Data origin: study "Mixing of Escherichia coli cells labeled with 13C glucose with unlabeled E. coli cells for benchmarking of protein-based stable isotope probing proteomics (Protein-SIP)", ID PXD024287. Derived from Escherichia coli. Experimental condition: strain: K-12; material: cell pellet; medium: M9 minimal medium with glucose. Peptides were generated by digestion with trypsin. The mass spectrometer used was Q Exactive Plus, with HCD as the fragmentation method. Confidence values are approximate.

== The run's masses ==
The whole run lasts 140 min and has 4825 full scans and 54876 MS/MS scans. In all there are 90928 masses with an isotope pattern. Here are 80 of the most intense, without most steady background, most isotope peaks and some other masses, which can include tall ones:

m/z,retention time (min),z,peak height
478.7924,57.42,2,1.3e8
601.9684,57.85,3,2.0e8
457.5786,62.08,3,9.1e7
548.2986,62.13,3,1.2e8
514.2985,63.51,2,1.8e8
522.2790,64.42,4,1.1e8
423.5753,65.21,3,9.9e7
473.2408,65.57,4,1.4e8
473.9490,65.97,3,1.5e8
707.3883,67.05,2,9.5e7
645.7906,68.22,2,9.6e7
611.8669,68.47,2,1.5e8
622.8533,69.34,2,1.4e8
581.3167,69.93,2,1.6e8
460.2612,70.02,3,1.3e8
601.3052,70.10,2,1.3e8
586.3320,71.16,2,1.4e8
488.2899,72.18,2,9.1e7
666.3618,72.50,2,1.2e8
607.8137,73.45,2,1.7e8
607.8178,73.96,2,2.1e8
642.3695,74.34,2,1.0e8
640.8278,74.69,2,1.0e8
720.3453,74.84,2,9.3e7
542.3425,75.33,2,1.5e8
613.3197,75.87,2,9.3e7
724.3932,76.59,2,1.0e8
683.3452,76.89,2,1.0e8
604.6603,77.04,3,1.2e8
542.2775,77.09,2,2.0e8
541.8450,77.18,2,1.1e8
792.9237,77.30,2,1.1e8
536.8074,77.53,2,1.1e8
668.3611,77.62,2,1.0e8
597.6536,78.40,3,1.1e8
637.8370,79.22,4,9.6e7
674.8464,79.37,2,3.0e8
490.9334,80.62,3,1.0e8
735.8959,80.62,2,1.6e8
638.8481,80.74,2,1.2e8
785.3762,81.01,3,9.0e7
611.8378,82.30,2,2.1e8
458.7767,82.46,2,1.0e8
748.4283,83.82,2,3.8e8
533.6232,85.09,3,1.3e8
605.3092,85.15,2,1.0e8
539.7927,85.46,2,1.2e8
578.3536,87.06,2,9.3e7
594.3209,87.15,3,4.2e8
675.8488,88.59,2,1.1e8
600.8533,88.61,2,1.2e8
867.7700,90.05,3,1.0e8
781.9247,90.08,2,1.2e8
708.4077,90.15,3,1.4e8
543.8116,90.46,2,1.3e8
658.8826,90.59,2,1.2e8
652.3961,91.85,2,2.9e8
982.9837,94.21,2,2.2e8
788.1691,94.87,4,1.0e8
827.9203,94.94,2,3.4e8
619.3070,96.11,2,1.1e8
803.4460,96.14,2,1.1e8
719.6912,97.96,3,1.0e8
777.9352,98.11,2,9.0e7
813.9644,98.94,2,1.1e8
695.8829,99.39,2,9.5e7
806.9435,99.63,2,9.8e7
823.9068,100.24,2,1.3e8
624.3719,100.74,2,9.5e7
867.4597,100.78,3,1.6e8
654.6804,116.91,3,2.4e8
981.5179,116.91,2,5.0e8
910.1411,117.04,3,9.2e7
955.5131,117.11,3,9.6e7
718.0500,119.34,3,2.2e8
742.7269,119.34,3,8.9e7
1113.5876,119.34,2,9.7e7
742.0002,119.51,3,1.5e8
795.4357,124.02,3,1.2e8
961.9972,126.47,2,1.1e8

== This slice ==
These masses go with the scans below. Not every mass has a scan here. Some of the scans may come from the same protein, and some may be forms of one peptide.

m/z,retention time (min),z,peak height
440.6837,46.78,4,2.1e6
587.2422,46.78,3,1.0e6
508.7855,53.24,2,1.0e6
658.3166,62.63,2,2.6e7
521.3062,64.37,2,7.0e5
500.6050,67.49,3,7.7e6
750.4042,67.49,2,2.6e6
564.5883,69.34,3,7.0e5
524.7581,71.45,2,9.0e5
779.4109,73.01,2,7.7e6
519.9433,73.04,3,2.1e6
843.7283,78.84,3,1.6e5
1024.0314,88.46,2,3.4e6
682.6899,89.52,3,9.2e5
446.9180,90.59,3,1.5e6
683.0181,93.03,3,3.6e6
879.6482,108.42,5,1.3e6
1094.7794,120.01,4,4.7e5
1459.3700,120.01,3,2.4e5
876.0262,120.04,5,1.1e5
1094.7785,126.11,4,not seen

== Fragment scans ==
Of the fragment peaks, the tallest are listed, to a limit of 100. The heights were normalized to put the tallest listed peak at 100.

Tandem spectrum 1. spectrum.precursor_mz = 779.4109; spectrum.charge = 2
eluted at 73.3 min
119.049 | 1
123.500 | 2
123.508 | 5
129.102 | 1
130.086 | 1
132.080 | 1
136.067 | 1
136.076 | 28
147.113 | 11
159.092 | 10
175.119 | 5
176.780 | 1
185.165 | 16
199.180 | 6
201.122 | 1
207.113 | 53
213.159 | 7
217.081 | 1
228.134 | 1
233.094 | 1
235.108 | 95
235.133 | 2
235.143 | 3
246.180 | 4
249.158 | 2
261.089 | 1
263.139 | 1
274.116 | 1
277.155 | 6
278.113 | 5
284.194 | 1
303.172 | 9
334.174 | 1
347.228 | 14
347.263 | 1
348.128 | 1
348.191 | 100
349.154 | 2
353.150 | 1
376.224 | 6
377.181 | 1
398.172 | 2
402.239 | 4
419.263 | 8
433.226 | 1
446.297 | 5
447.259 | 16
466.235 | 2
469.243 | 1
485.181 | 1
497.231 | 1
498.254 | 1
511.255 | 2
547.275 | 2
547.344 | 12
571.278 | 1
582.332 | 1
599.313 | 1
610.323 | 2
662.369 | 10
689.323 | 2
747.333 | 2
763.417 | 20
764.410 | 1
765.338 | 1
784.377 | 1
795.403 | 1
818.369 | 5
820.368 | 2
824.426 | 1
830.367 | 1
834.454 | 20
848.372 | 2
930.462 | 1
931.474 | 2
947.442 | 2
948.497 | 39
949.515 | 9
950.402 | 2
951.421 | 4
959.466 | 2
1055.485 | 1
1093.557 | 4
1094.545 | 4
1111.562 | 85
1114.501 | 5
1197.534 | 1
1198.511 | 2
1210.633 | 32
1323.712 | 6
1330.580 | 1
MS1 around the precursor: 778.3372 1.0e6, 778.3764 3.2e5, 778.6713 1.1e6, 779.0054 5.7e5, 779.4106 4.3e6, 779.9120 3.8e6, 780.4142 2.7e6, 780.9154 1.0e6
Ions assigned: b3 (348.191), b2 (235.108), y10 (1111.562), a2 (207.113), y9 (948.497), y11 (1210.633), Imm-Y (136.076), y7 (763.417), y8 (834.454), int(LV-CO) (185.165), b4 (447.259), y3 (347.228), y5 (547.344), y1 (147.113), y6 (662.369), a4 (419.263), int(LV) (213.159), int(YLV) (376.224), y12 (1323.712), int(YL) (277.155), y4 (446.297), int(YN) (278.113), y10-NH3 (1094.545), y2 (246.180), y10-H2O (1093.557), int(VY-CO) (235.143), y9-NH3 (931.474), int(YL-CO) (249.158), y9-NH3++ (466.235), b5 (610.323), y10-H2O++ (547.275), a5 (582.332), y1-NH3 (130.086), b7 (795.403), int(VYN) (377.181), int(TV) (201.122), int(TD) (217.081), y1-H2O (129.102), int(VY) (263.139)
Hits:
1. AYLVYNATDTVTVK - 99%
From: Colicin I receptor (cirA, P17315)

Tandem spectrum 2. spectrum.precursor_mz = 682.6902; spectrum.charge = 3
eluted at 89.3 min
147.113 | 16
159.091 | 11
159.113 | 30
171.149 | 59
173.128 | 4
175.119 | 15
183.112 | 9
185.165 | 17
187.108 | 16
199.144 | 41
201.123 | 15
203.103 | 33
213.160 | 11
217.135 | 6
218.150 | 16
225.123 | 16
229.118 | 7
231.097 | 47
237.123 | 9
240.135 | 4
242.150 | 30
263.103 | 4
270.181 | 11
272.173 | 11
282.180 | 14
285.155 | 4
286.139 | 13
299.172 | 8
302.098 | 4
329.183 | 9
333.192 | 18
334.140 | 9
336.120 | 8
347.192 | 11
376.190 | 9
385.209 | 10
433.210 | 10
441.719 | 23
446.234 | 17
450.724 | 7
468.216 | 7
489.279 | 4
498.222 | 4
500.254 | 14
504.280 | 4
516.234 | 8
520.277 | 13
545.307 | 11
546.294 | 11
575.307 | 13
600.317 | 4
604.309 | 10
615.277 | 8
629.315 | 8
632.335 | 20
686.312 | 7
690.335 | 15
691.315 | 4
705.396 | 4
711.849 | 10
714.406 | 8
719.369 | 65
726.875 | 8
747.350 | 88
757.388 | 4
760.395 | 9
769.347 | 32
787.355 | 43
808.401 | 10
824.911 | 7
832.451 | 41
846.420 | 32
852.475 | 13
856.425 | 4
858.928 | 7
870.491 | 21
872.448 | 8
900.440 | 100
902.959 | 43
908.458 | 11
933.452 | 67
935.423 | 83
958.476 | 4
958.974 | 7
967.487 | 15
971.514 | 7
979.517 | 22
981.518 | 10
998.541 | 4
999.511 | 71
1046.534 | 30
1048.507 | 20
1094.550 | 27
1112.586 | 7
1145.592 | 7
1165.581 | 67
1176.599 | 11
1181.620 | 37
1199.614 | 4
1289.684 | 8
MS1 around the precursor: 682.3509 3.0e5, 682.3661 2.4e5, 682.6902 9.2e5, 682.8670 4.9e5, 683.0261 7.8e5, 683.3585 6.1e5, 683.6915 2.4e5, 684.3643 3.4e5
Ions assigned: y7 (935.423), y15++ (902.959), b2 (242.150), y8 (1048.507), y2 (333.192), b2-NH3 (225.123), y1 (147.113), Imm-W (159.091), y9 (1176.599), b9-NH3 (981.518), y12++ (760.395), y10 (1289.684), b3 (299.172), y7++ (468.216), y16-NH3++ M+1 (958.974), y13++ (824.911), b9 (998.541), y5 (691.315), y16-NH3++ (958.476)
Hits:
1. IQGVETELKIPFNDEWK - 99%
From: Colicin I receptor (cirA, P17315)
Probably mixed in: DRVEDATLVLSVGDEVEAK, charge 3, m/z 682.35; its peaks: y2 (218.150), y3 (347.192), b5 (615.277), b6 (686.312), y6 (690.335), y7 (747.350), b7 (787.355), y8 (846.420), b8 (900.440), y9 (933.452), b9 (999.511), y10 (1046.534)

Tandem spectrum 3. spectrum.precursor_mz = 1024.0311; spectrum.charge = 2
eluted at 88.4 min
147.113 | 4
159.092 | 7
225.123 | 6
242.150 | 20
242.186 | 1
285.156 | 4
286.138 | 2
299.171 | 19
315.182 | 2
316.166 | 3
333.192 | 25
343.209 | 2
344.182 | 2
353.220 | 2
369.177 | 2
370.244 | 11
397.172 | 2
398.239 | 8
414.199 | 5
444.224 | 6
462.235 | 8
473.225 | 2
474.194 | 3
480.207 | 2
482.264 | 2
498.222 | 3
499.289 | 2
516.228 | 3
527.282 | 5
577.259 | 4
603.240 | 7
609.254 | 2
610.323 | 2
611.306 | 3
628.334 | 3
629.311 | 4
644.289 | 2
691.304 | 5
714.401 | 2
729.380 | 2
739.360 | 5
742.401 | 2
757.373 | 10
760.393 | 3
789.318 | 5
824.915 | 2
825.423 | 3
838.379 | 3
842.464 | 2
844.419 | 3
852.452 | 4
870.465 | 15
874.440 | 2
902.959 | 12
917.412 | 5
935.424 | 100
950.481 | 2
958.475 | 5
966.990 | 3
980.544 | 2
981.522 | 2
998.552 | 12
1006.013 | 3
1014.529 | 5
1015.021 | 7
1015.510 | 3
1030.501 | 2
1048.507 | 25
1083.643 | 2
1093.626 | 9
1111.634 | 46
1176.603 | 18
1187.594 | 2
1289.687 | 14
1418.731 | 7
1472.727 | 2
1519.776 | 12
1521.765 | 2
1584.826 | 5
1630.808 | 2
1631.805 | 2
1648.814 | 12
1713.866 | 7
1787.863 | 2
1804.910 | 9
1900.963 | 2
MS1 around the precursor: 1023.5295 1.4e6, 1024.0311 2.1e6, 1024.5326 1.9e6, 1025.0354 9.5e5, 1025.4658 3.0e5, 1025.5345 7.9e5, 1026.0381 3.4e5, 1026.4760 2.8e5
Ions assigned: y7 (935.424), b10 (1111.634), y8 (1048.507), y2 (333.192), b2 (242.150), b3 (299.171), y9 (1176.603), y10 (1289.687), y13 (1648.814), y12 (1519.776), y15++ (902.959), b9 (998.552), a4 (370.244), b7 (757.373), b10-H2O (1093.626), y15 (1804.910), b4 (398.239), y3 (462.235), b15 (1713.866), Imm-W (159.092), int(PFNDE) (603.240), p-NH3++ (1015.021), y11 (1418.731), y3-H2O (444.224), b2-NH3 (225.123), b5 (527.282), b14 (1584.826), y7-H2O (917.412), p-H2O++ (1014.529), y5 (691.304), int(QGVE) (414.199), b7-H2O (739.360), int(PFNDEW) (789.318), y16-NH3++ (958.475), int(QGV) (285.156), y4 (577.259), y1 (147.113), b8-H2O (852.452), int(PFND) (474.194), b6-NH3 (611.306), y13++ M+1 (825.423), y16++ (966.990), y6 (838.379), y2-NH3 (316.166), y12++ (760.393), b6 (628.334), y8-H2O (1030.501), b6-H2O (610.323), y13-NH3 (1631.805), y14++ (874.440), int(TEL) (344.182), y13++ (824.915), int(ETEL) (473.225), b9-H2O (980.544), y13-H2O (1630.808), a7 (729.380), y2-H2O (315.182), a10 (1083.643), a5 (499.289), b9-NH3 (981.522), b16++ (950.481), int(GVE) (286.138), int(LK) (242.186)
Hits:
1. IQGVETELKIPFNDEWK via the M+1 peak - 99%
From: Colicin I receptor (cirA, P17315)

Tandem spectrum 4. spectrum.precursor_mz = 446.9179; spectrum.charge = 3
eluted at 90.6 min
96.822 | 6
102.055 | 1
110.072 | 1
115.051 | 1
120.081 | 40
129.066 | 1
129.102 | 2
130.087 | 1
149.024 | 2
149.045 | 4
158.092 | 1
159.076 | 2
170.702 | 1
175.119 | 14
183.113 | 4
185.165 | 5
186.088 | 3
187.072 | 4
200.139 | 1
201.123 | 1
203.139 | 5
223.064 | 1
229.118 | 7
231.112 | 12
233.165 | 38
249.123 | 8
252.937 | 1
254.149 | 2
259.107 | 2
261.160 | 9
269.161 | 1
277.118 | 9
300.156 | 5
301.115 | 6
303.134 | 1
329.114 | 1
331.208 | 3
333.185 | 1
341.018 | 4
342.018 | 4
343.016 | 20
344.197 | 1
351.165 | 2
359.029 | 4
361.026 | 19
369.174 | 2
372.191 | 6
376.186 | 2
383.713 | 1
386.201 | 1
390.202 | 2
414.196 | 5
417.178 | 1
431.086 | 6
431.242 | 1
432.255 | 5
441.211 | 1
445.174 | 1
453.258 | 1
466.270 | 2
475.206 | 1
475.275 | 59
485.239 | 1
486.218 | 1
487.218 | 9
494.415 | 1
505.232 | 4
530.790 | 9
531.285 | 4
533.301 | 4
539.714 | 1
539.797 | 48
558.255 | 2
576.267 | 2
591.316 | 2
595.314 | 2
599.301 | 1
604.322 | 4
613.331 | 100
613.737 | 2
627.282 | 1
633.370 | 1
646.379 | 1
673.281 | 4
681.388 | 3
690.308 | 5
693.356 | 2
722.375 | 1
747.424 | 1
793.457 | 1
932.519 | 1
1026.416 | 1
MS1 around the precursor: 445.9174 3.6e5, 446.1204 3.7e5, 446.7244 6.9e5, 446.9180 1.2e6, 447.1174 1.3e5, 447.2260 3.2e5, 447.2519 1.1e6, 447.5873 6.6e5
Ions assigned: nothing assigned
Hits: no reliable match

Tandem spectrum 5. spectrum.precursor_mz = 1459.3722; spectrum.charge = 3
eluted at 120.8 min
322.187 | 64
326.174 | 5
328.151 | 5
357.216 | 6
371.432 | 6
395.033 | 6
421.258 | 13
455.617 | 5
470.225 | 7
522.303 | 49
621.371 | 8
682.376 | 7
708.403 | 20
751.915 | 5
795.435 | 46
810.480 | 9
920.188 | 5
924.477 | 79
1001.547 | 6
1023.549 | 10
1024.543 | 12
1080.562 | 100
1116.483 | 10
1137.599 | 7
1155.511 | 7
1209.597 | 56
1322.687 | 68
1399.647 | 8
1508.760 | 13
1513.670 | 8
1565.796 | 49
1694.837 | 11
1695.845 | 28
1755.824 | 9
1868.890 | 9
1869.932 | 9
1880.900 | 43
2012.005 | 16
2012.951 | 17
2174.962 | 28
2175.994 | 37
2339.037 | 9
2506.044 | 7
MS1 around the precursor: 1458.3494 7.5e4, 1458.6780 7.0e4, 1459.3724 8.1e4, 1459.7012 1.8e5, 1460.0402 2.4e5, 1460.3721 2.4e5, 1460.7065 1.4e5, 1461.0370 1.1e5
Ions assigned: y10 (1080.562), y8 (924.477), y12 (1322.687), y2 (322.187), y11 (1209.597), y14 (1565.796), y4 (522.303), y7 (795.435), y17 (1880.900), y6 (708.403), y3 (421.258), y13 (1508.760), y9 M+1 (1024.543), y15 (1694.837), y9 (1023.549), b16 (1755.824), b8 (810.480), y5 (621.371), b7 (682.376), b11 (1137.599), b4 (357.216), int(PET) (328.151)
Hits:
1. IVGSPDLKPETSESWELGLYYMGEEGWLEGVESSVTVFR - 99%
From: Colicin I receptor (cirA, P17315)

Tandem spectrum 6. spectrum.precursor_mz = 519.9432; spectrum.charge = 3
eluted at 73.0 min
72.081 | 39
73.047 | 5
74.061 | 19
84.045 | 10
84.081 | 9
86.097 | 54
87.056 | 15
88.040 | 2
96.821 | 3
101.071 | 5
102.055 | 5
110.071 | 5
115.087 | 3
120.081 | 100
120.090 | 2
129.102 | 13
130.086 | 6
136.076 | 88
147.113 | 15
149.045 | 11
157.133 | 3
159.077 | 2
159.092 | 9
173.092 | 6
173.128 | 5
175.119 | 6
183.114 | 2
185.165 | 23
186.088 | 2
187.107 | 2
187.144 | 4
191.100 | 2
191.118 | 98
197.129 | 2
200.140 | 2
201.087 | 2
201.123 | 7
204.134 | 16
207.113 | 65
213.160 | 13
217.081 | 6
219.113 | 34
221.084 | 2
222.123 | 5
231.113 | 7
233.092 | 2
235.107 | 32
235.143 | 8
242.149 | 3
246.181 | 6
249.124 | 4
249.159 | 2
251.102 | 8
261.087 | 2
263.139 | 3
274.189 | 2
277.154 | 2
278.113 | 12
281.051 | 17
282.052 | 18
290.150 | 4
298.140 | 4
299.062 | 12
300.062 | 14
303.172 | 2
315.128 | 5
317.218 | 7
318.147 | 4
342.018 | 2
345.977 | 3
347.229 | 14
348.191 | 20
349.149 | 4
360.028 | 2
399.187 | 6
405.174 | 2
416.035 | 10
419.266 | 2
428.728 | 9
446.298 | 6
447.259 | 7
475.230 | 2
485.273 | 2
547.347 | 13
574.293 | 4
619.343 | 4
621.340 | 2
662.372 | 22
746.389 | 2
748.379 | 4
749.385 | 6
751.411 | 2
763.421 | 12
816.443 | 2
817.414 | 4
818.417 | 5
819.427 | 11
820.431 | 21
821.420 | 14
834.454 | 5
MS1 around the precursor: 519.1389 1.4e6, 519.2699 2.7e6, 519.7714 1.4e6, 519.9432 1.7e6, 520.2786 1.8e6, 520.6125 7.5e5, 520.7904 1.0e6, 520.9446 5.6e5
Same neutral mass as scan 1, in a different charge state and at about the same time. The peaks in common include scan 1's y1, y2, y3, y4, y5, y6, y7 and y8.
Ions assigned: Imm-Y (136.076), a2 (207.113), Imm-L/I (86.097), Imm-V (72.081), b2 (235.107), y6 (662.372), b3 (348.191), y1++ (74.061), Imm-N (87.056), y1 (147.113), y3 (347.229), y5 (547.347), y1-H2O (129.102), y7 (763.421), Imm-K-NH3 (84.081), b4 (447.259), y1-NH3 (130.086), y2 (246.181), y4 (446.298), y8 (834.454), int(YNA) (349.149), Imm-D (88.040), y7-NH3 (746.389), a4 (419.266), y8-H2O (816.443)
Hits:
1. AYLVYNATDTVTVK - 99%
From: Colicin I receptor (cirA, P17315)

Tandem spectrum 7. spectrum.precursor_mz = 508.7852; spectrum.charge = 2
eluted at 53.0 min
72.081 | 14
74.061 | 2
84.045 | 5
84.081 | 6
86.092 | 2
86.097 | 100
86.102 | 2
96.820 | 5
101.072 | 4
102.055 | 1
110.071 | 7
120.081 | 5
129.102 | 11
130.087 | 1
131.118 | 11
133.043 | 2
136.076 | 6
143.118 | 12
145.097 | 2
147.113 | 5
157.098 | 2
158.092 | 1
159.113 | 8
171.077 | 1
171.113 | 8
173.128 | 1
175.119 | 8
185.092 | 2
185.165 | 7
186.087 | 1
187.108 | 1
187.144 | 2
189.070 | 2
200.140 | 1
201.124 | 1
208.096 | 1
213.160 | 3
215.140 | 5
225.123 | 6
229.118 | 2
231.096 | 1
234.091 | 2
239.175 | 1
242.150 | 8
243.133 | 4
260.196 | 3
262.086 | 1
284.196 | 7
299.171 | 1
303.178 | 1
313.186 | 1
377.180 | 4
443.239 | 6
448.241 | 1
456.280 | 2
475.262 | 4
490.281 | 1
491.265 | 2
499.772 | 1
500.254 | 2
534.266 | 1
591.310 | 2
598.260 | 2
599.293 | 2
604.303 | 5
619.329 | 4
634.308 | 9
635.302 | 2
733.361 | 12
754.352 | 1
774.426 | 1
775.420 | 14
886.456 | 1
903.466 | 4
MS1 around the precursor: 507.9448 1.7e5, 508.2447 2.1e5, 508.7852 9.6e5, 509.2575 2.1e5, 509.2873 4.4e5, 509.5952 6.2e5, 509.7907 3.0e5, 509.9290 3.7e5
Relative to scan 2, this peptide measures about 1029.49 Da lighter. Recurring here: that scan's b2, b3 and y1. Moved by the same mass: scan 2's y10 to 260.196 (y2 here).
Ions assigned: Imm-L/I (86.097), y7 (775.420), Imm-V (72.081), y1-H2O (129.102), b2 (242.150), y8-H2O++ (443.239), b2-NH3 (225.123), Imm-K-NH3 (84.081), y1 (147.113), int(EL-CO) (215.140), Imm-E-H2O (84.045), Imm-Q (101.072), int(EL) (243.133), y5 (619.329), y2 (260.196), int(GV) (157.098), int(VE) (229.118), Imm-T (74.061), int(QG) (186.087), int(QG-CO) (158.092), y1-NH3 (130.087), int(ET) (231.096), b3 (299.171), y8-NH3 (886.456), Imm-E (102.055), int(VE-CO) (201.124), y4 (490.281)
Hits:
1. IQGVETELK - 99%
From: Colicin I receptor (cirA, P17315)

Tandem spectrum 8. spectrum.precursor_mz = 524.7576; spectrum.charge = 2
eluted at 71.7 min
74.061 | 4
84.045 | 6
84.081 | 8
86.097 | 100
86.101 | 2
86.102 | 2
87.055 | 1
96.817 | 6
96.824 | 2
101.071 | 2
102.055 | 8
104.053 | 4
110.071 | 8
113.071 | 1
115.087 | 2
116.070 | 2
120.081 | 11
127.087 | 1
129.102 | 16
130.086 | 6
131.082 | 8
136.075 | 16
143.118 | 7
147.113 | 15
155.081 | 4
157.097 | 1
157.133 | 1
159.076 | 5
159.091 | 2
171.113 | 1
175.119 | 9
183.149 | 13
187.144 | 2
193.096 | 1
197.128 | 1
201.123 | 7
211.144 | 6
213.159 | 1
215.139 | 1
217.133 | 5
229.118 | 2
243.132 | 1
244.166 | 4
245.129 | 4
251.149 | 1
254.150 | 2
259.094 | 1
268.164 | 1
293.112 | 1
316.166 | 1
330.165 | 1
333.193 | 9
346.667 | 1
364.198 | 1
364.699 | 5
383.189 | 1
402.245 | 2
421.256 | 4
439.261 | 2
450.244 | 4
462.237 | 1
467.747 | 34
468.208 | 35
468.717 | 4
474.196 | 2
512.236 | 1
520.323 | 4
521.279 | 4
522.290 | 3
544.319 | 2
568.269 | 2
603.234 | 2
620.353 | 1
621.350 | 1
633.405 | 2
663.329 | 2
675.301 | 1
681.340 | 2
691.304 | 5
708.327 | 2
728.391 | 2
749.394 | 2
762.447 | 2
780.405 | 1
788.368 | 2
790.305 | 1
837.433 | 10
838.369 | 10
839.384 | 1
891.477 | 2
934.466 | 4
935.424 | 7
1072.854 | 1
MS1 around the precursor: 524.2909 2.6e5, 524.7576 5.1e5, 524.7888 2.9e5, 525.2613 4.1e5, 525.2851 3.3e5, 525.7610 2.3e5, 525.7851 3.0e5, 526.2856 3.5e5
Against scan 2, the neutral mass is about 997.55 Da lighter. Recurring here: that scan's y1, y2, y5, y7 and y7++.
Ions assigned: Imm-L/I (86.097), y7++ (468.208), y1-H2O (129.102), y1 (147.113), a2 (183.149), Imm-F (120.081), y6 (838.369), y2 (333.193), Imm-K-NH3 (84.081), Imm-E (102.055), y7 (935.424), b2 (211.144), Imm-E-H2O (84.045), y1-NH3 (130.086), int(PF-CO) (217.133), y5 (691.304), int(PF) (245.129), Imm-W (159.091), int(PFND) (474.196), Imm-N (87.055), y2-NH3 (316.166), y3 (462.237)
Hits:
1. IPFNDEWK - 99%
From: Colicin I receptor (cirA, P17315)

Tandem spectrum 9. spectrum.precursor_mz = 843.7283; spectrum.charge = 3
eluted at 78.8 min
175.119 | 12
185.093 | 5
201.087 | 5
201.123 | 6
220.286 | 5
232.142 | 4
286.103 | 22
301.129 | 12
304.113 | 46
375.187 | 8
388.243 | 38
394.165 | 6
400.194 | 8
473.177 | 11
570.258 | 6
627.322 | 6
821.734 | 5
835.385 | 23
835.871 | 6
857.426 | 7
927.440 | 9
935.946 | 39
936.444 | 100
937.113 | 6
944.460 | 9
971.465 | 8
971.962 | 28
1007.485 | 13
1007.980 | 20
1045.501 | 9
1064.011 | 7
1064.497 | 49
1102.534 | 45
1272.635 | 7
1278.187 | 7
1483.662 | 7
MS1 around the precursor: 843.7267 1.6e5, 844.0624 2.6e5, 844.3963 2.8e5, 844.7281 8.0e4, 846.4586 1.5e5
Ions assigned: b3 (304.113), y17++ (935.946), y3 (388.243), b3-H2O (286.103), y1 (175.119), y17-NH3++ (927.440), int(AN[Deamidated]GR) (400.194), y18++ (971.465), y20++ (1064.011), b6-H2O (570.258)
Hits:
1. TSDVNAAPGYQNFVGFETGAN[Deamidated]GRR - 90%
From: Colicin I receptor (cirA, P17315)

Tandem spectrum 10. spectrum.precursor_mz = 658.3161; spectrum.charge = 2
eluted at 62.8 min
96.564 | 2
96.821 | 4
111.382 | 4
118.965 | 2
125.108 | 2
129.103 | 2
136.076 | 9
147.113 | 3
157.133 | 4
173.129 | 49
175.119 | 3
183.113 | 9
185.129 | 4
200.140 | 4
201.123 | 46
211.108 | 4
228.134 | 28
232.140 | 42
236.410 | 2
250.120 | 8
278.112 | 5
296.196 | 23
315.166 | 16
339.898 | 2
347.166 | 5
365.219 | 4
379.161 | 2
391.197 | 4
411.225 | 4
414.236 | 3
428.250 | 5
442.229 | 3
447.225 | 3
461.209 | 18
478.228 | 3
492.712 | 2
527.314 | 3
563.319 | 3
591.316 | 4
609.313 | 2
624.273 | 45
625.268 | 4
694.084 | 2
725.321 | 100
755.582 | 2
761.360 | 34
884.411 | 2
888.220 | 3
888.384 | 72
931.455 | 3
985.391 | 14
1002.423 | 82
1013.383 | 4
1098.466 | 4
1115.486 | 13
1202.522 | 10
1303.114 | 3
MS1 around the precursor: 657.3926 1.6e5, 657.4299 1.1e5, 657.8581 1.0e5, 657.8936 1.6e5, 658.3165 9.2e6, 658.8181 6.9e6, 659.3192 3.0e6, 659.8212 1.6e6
Ions assigned: y6 (725.321), y8 (1002.423), y7 (888.384), a2 (173.129), b2 (201.123), y5 (624.273), y2 (232.140), int(IN) (228.134), b3-H2O (296.196), y4 (461.209), int(SIN) (315.166), y8-NH3 (985.391), Imm-Y (136.076), b2-H2O (183.113), int(NY-CO) (250.120), y3 (347.166), b4 (428.250), int(NY) (278.112), int(INY) (391.197), int(IN-CO) (200.140), b4-NH3 (411.225), b5 (591.316), a5 (563.319), y1 (175.119), int(SINY) (478.228), y8-H2O++ (492.712), int(NYT) (379.161)
Hits:
1. LSINYTYNDGR - 50%
2. LSLNYTYNDGR - 50%
Leucine and isoleucine cannot be told apart here.
From: Colicin I receptor (cirA, P17315)

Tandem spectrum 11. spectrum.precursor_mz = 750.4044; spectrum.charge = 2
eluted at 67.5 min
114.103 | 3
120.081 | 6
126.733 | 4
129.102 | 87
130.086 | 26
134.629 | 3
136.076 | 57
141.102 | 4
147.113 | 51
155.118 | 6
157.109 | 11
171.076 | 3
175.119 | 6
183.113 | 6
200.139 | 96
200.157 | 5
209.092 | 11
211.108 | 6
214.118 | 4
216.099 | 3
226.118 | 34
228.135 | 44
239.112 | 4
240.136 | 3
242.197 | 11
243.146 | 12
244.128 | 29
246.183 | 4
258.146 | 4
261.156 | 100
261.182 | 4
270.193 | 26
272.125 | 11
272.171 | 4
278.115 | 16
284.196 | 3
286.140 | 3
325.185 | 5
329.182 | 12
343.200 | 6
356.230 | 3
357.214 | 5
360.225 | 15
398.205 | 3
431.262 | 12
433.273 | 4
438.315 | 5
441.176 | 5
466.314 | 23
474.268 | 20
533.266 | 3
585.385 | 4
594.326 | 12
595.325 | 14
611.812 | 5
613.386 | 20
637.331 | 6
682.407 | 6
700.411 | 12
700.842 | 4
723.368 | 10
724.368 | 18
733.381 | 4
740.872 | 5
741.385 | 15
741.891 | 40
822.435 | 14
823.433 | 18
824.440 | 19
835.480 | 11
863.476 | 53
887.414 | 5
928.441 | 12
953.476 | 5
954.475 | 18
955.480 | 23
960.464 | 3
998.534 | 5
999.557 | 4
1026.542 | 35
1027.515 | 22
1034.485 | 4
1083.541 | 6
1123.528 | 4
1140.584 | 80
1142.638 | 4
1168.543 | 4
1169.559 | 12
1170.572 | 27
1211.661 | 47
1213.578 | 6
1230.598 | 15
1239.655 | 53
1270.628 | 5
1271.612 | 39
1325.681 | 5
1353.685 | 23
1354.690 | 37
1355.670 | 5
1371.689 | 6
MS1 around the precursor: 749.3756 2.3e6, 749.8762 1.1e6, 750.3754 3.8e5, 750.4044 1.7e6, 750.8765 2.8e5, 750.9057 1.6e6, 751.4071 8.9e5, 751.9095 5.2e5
Ions assigned: y2 (261.156), y1-H2O (129.102), b9 (1140.584), Imm-Y (136.076), b10 (1239.655), b7 (863.476), y1 (147.113), a10 (1211.661), p-NH3++ (741.891), b11 M+1 (1354.690), b8 (1026.542), y2-NH3 (244.128), b2 (270.193), y1-NH3 (130.086), b11 (1353.685), b4 (466.314), y4 (474.268), b5 (613.386), int(YN) (278.115), y10 (1230.598), y3 (360.225), b6 (700.411), y2-H2O (243.146), a2 (242.197), a7 (835.480), b6-H2O (682.407), y5 (637.331), Imm-F (120.081), y3-NH3 (343.200), y10-NH3 (1213.578), y11-H2O (1325.681), y7 (887.414), b10-NH3++ (611.812), int(YYN) (441.176), a5 (585.385), int(NV) (214.118), y8 (1034.485)
Hits:
1. RIPVFSYYNVNK - 99%
From: Colicin I receptor (cirA, P17315)
Probably mixed in: NLTSQMVEYGQVK, charge 2, m/z 748.87; its peaks: b2 (228.135), y2 (246.183), b3 (329.182), y4 (431.262), y5 (594.326), y6 (723.368), y7 (822.435), y8 (953.476)

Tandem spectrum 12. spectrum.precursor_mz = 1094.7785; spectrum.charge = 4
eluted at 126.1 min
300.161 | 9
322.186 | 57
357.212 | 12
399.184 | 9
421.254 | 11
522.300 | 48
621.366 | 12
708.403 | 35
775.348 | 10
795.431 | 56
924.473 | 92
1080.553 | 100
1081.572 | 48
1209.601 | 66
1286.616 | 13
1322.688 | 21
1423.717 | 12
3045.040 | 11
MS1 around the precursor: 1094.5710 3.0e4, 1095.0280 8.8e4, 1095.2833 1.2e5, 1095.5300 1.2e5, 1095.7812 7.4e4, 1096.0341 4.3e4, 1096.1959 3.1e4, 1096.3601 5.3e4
The same neutral mass as scan 5, at another charge, but 5 min later. Shared peaks include scan 5's y4, y5, y6, y7, y8, y10, y11 and y12.
Ions assigned: y10 (1080.553), y8 (924.473), y11 (1209.601), y2 (322.186), y7 (795.431), y4 (522.300), y6 (708.403), y12 (1322.688), y5 (621.366), b4 (357.212), y3 (421.254)
Hits:
1. IVGSPDLKPETSESWELGLYYMGEEGWLEGVESSVTVFR - 90%
From: Colicin I receptor (cirA, P17315)

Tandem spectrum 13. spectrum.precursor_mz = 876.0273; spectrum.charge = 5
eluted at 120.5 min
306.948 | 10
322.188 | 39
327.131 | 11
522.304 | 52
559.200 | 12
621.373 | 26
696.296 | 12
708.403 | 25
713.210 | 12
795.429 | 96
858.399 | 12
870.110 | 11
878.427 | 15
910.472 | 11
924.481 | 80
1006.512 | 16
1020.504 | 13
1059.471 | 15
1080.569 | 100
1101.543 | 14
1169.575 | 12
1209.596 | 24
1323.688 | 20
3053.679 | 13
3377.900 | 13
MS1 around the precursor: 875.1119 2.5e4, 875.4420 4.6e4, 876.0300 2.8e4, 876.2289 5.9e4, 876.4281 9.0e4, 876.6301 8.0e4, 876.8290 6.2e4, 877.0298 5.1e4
The same neutral mass as scan 5, in a different charge state and at about the same time. Recurring here: that scan's y2, y4, y5, y6, y7, y8, y10 and y11.
Ions assigned: y10 (1080.569), y7 (795.429), y8 (924.481), y4 (522.304), y2 (322.188), y5 (621.373), y6 (708.403), y11 (1209.596), y9-NH3 (1006.512), b16++ (878.427), b20++ (1101.543), int(YY) (327.131)
Hits:
1. IVGSPDLKPETSESWELGLYYMGEEGWLEGVESSVTVFR - 90%
From: Colicin I receptor (cirA, P17315)

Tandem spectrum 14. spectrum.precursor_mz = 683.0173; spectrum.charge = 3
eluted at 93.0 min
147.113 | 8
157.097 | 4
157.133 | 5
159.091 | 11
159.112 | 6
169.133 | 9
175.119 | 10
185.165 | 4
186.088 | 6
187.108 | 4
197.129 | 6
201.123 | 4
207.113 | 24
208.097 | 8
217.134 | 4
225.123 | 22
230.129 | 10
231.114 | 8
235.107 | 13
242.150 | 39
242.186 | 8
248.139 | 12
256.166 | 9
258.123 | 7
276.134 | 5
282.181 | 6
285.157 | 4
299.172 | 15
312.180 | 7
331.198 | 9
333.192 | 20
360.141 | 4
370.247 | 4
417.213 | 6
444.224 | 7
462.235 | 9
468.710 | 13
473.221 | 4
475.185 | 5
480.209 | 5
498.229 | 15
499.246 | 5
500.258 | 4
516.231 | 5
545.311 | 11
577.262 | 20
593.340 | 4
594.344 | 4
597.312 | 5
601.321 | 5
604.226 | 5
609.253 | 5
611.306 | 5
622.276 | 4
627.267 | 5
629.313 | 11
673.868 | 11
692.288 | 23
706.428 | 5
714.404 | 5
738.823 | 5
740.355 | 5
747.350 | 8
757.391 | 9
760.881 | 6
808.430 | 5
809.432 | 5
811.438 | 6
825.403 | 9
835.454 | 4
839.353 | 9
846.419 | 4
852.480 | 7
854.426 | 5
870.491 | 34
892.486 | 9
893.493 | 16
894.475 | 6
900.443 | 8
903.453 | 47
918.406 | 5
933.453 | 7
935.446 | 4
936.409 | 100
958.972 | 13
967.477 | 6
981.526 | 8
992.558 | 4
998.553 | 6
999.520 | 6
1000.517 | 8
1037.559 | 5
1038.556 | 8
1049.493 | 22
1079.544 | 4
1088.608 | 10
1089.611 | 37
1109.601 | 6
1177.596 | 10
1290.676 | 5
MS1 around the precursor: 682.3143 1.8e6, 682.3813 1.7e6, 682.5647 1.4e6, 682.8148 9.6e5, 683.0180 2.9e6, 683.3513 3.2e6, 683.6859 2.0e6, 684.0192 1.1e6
Against scan 2, this peptide measures about 0.98 Da heavier. Recurring here: scan 2's b2, b3, b9, y1 and y2. Shifted by that mass, divided by the ion's charge: scan 2's y5 to 692.288, y7 to 936.409, y7++ to 468.710, y8 to 1049.493, y9 to 1177.596.
Ions assigned: y7 (936.409), y15++ (903.453), b2 (242.150), y5 (692.288), y8 (1049.493), b2-NH3 (225.123), y4 (577.262), y2 (333.192), b3 (299.172), y7++ (468.710), y16-NH3++ (958.972), Imm-W (159.091), y9 (1177.596), y13++ (825.403), y3 (462.235), y6 (839.353), b9-NH3 (981.526), y1 (147.113), int(LK) (242.186), y3-H2O (444.224), y12++ (760.881), b9 (998.553), y16++ (967.477), int(QG) (186.088), int(PFN[Deamidated]D) (475.185), int(PFN[Deamidated]DE) (604.226), y10 (1290.676), b6-NH3 (611.306), y7-H2O (918.406), int(GV) (157.097), int(ETE) (360.141), int(QGV) (285.157), int(ETEL) (473.221)
Hits:
1. IQGVETELKIPFN[Deamidated]DEWK - 99%
From: Colicin I receptor (cirA, P17315)

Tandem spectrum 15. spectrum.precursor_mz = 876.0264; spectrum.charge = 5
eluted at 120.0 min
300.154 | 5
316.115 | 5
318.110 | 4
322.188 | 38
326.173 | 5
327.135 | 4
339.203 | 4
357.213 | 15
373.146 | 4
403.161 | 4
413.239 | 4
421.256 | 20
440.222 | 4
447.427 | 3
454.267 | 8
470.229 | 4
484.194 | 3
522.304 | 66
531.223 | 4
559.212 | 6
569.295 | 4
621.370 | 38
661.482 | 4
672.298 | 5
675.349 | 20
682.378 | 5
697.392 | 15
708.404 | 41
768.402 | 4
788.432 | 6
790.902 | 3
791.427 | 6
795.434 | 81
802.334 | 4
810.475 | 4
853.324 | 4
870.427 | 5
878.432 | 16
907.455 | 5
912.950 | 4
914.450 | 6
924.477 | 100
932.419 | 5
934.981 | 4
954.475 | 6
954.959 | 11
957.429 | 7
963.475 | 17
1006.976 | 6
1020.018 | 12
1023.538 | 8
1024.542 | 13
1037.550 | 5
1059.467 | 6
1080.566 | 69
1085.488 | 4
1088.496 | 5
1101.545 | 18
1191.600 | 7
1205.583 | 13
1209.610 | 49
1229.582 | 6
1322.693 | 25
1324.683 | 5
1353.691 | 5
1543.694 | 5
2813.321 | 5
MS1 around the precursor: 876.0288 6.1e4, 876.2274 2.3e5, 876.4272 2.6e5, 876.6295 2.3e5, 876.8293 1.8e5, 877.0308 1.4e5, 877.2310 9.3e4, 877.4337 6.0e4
The same neutral mass as scan 5, at another charge. Recurring here: that scan's y5, y6, y7, y8, y9, y10, y11 and y12.
Ions assigned: y8 (924.477), y7 (795.434), y10 (1080.566), y4 (522.304), y11 (1209.610), y6 (708.404), y2 (322.188), y5 (621.370), y12 (1322.693), y3 (421.256), b20++ (1101.545), b18++ (963.475), b16++ (878.432), b4 (357.213), b19++ (1020.018), b18-NH3++ (954.959), y9 (1023.538), b5 (454.267), y11-H2O (1191.600), b18-H2O++ (954.475), y8-NH3 (907.455), b7 (682.378), int(ELG) (300.154), int(GEE) (316.115), int(PDL) (326.173), b13 (1353.691), int(YY) (327.135), int(ESW) (403.161), b8 (810.475), b6 (569.295), b4-H2O (339.203), int(MGE) (318.110), int(ELGL) (413.239)
Hits:
1. IVGSPDLKPETSESWELGLYYMGEEGWLEGVESSVTVFR - 99%
From: Colicin I receptor (cirA, P17315)

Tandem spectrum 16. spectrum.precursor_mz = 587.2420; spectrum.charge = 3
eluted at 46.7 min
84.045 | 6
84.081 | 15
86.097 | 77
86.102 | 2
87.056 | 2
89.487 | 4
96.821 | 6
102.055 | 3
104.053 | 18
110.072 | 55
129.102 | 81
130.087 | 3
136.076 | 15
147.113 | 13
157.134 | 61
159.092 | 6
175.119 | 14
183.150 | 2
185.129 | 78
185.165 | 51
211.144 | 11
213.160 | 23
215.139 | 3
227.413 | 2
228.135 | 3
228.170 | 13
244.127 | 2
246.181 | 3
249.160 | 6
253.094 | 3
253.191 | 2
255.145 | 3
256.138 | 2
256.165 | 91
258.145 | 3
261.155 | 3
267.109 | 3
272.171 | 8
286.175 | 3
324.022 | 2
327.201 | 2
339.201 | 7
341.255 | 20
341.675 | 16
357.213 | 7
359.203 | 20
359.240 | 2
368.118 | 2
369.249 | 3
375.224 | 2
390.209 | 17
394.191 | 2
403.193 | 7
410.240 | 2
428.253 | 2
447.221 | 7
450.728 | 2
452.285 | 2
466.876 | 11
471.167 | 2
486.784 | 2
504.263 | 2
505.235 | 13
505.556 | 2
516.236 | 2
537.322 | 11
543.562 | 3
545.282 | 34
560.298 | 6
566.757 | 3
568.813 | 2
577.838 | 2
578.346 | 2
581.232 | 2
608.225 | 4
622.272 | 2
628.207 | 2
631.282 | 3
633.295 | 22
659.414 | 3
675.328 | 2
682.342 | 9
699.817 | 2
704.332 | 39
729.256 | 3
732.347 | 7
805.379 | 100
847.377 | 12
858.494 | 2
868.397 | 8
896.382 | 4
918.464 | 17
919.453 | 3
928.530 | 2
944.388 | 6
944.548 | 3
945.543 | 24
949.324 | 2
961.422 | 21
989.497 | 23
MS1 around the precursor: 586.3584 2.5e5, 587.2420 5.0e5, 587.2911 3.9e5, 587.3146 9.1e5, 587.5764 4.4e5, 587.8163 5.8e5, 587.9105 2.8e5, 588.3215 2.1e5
Ions assigned: Imm-H (110.072), y4 (545.282), y3 (359.203), Imm-M (104.053), y5++ (341.675), Imm-Y (136.076), y1 (175.119), y11+++ (466.876), y5 (682.342), y2 (272.171), y7 (868.397), Imm-W (159.092), Imm-E-H2O (84.045), b10++ (608.225), y13+++ (543.562), Imm-E (102.055), b6 (729.256), y2-NH3 (255.145), y9++ (566.757), y10++ (631.282), y11++ (699.817), p-H2O+++ (581.232), b8 (949.324), y8++ (516.236), b5 (628.207), y10-H2O++ (622.272)
Hits:
1. MDDHETYGEHWSPR - 99%
From: Colicin I receptor (cirA, P17315)
Probably mixed in: LAAITAQDSQR, charge 2, m/z 587.31; its peaks: b2 (185.129), b3 (256.165), b4 (369.249), y3 (390.209), y4 (505.235), y5 (633.295), y6 (704.332), y7 (805.379), y8 (918.464), y9 (989.497)

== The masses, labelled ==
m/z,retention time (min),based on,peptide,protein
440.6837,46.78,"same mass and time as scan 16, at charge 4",MDDHETYGEHWSPR,cirA
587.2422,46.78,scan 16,MDDHETYGEHWSPR,cirA
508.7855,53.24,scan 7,IQGVETELK,cirA
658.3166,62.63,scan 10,LSINYTYNDGR (I or L uncertain),cirA
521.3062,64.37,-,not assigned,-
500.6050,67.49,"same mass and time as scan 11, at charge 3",RIPVFSYYNVNK,cirA
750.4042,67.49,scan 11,RIPVFSYYNVNK,cirA
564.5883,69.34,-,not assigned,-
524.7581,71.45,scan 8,IPFNDEWK,cirA
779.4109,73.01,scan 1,AYLVYNATDTVTVK,cirA
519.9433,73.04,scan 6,AYLVYNATDTVTVK,cirA
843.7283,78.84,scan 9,TSDVNAAPGYQNFVGFETGAN[Deamidated]GRR,cirA
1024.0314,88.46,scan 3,IQGVETELKIPFNDEWK via the M+1 peak,cirA
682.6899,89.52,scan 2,IQGVETELKIPFNDEWK,cirA
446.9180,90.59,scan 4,not assigned,-
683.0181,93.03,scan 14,IQGVETELKIPFN[Deamidated]DEWK,cirA
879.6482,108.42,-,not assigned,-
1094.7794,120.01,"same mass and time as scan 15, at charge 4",IVGSPDLKPETSESWELGLYYMGEEGWLEGVESSVTVFR,cirA
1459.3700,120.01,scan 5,IVGSPDLKPETSESWELGLYYMGEEGWLEGVESSVTVFR,cirA
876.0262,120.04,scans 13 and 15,IVGSPDLKPETSESWELGLYYMGEEGWLEGVESSVTVFR,cirA
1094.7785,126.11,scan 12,IVGSPDLKPETSESWELGLYYMGEEGWLEGVESSVTVFR,cirA

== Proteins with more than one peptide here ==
- Scans 1, 2, 3, 5, 6, 7, 8, 9, 10, 11, 12, 13, 14, 15 and 16: 9 peptides of Colicin I receptor (cirA, P17315). These scans cover residues 384-411, 441-479, 491-525 and 528-555 of its 663 residues.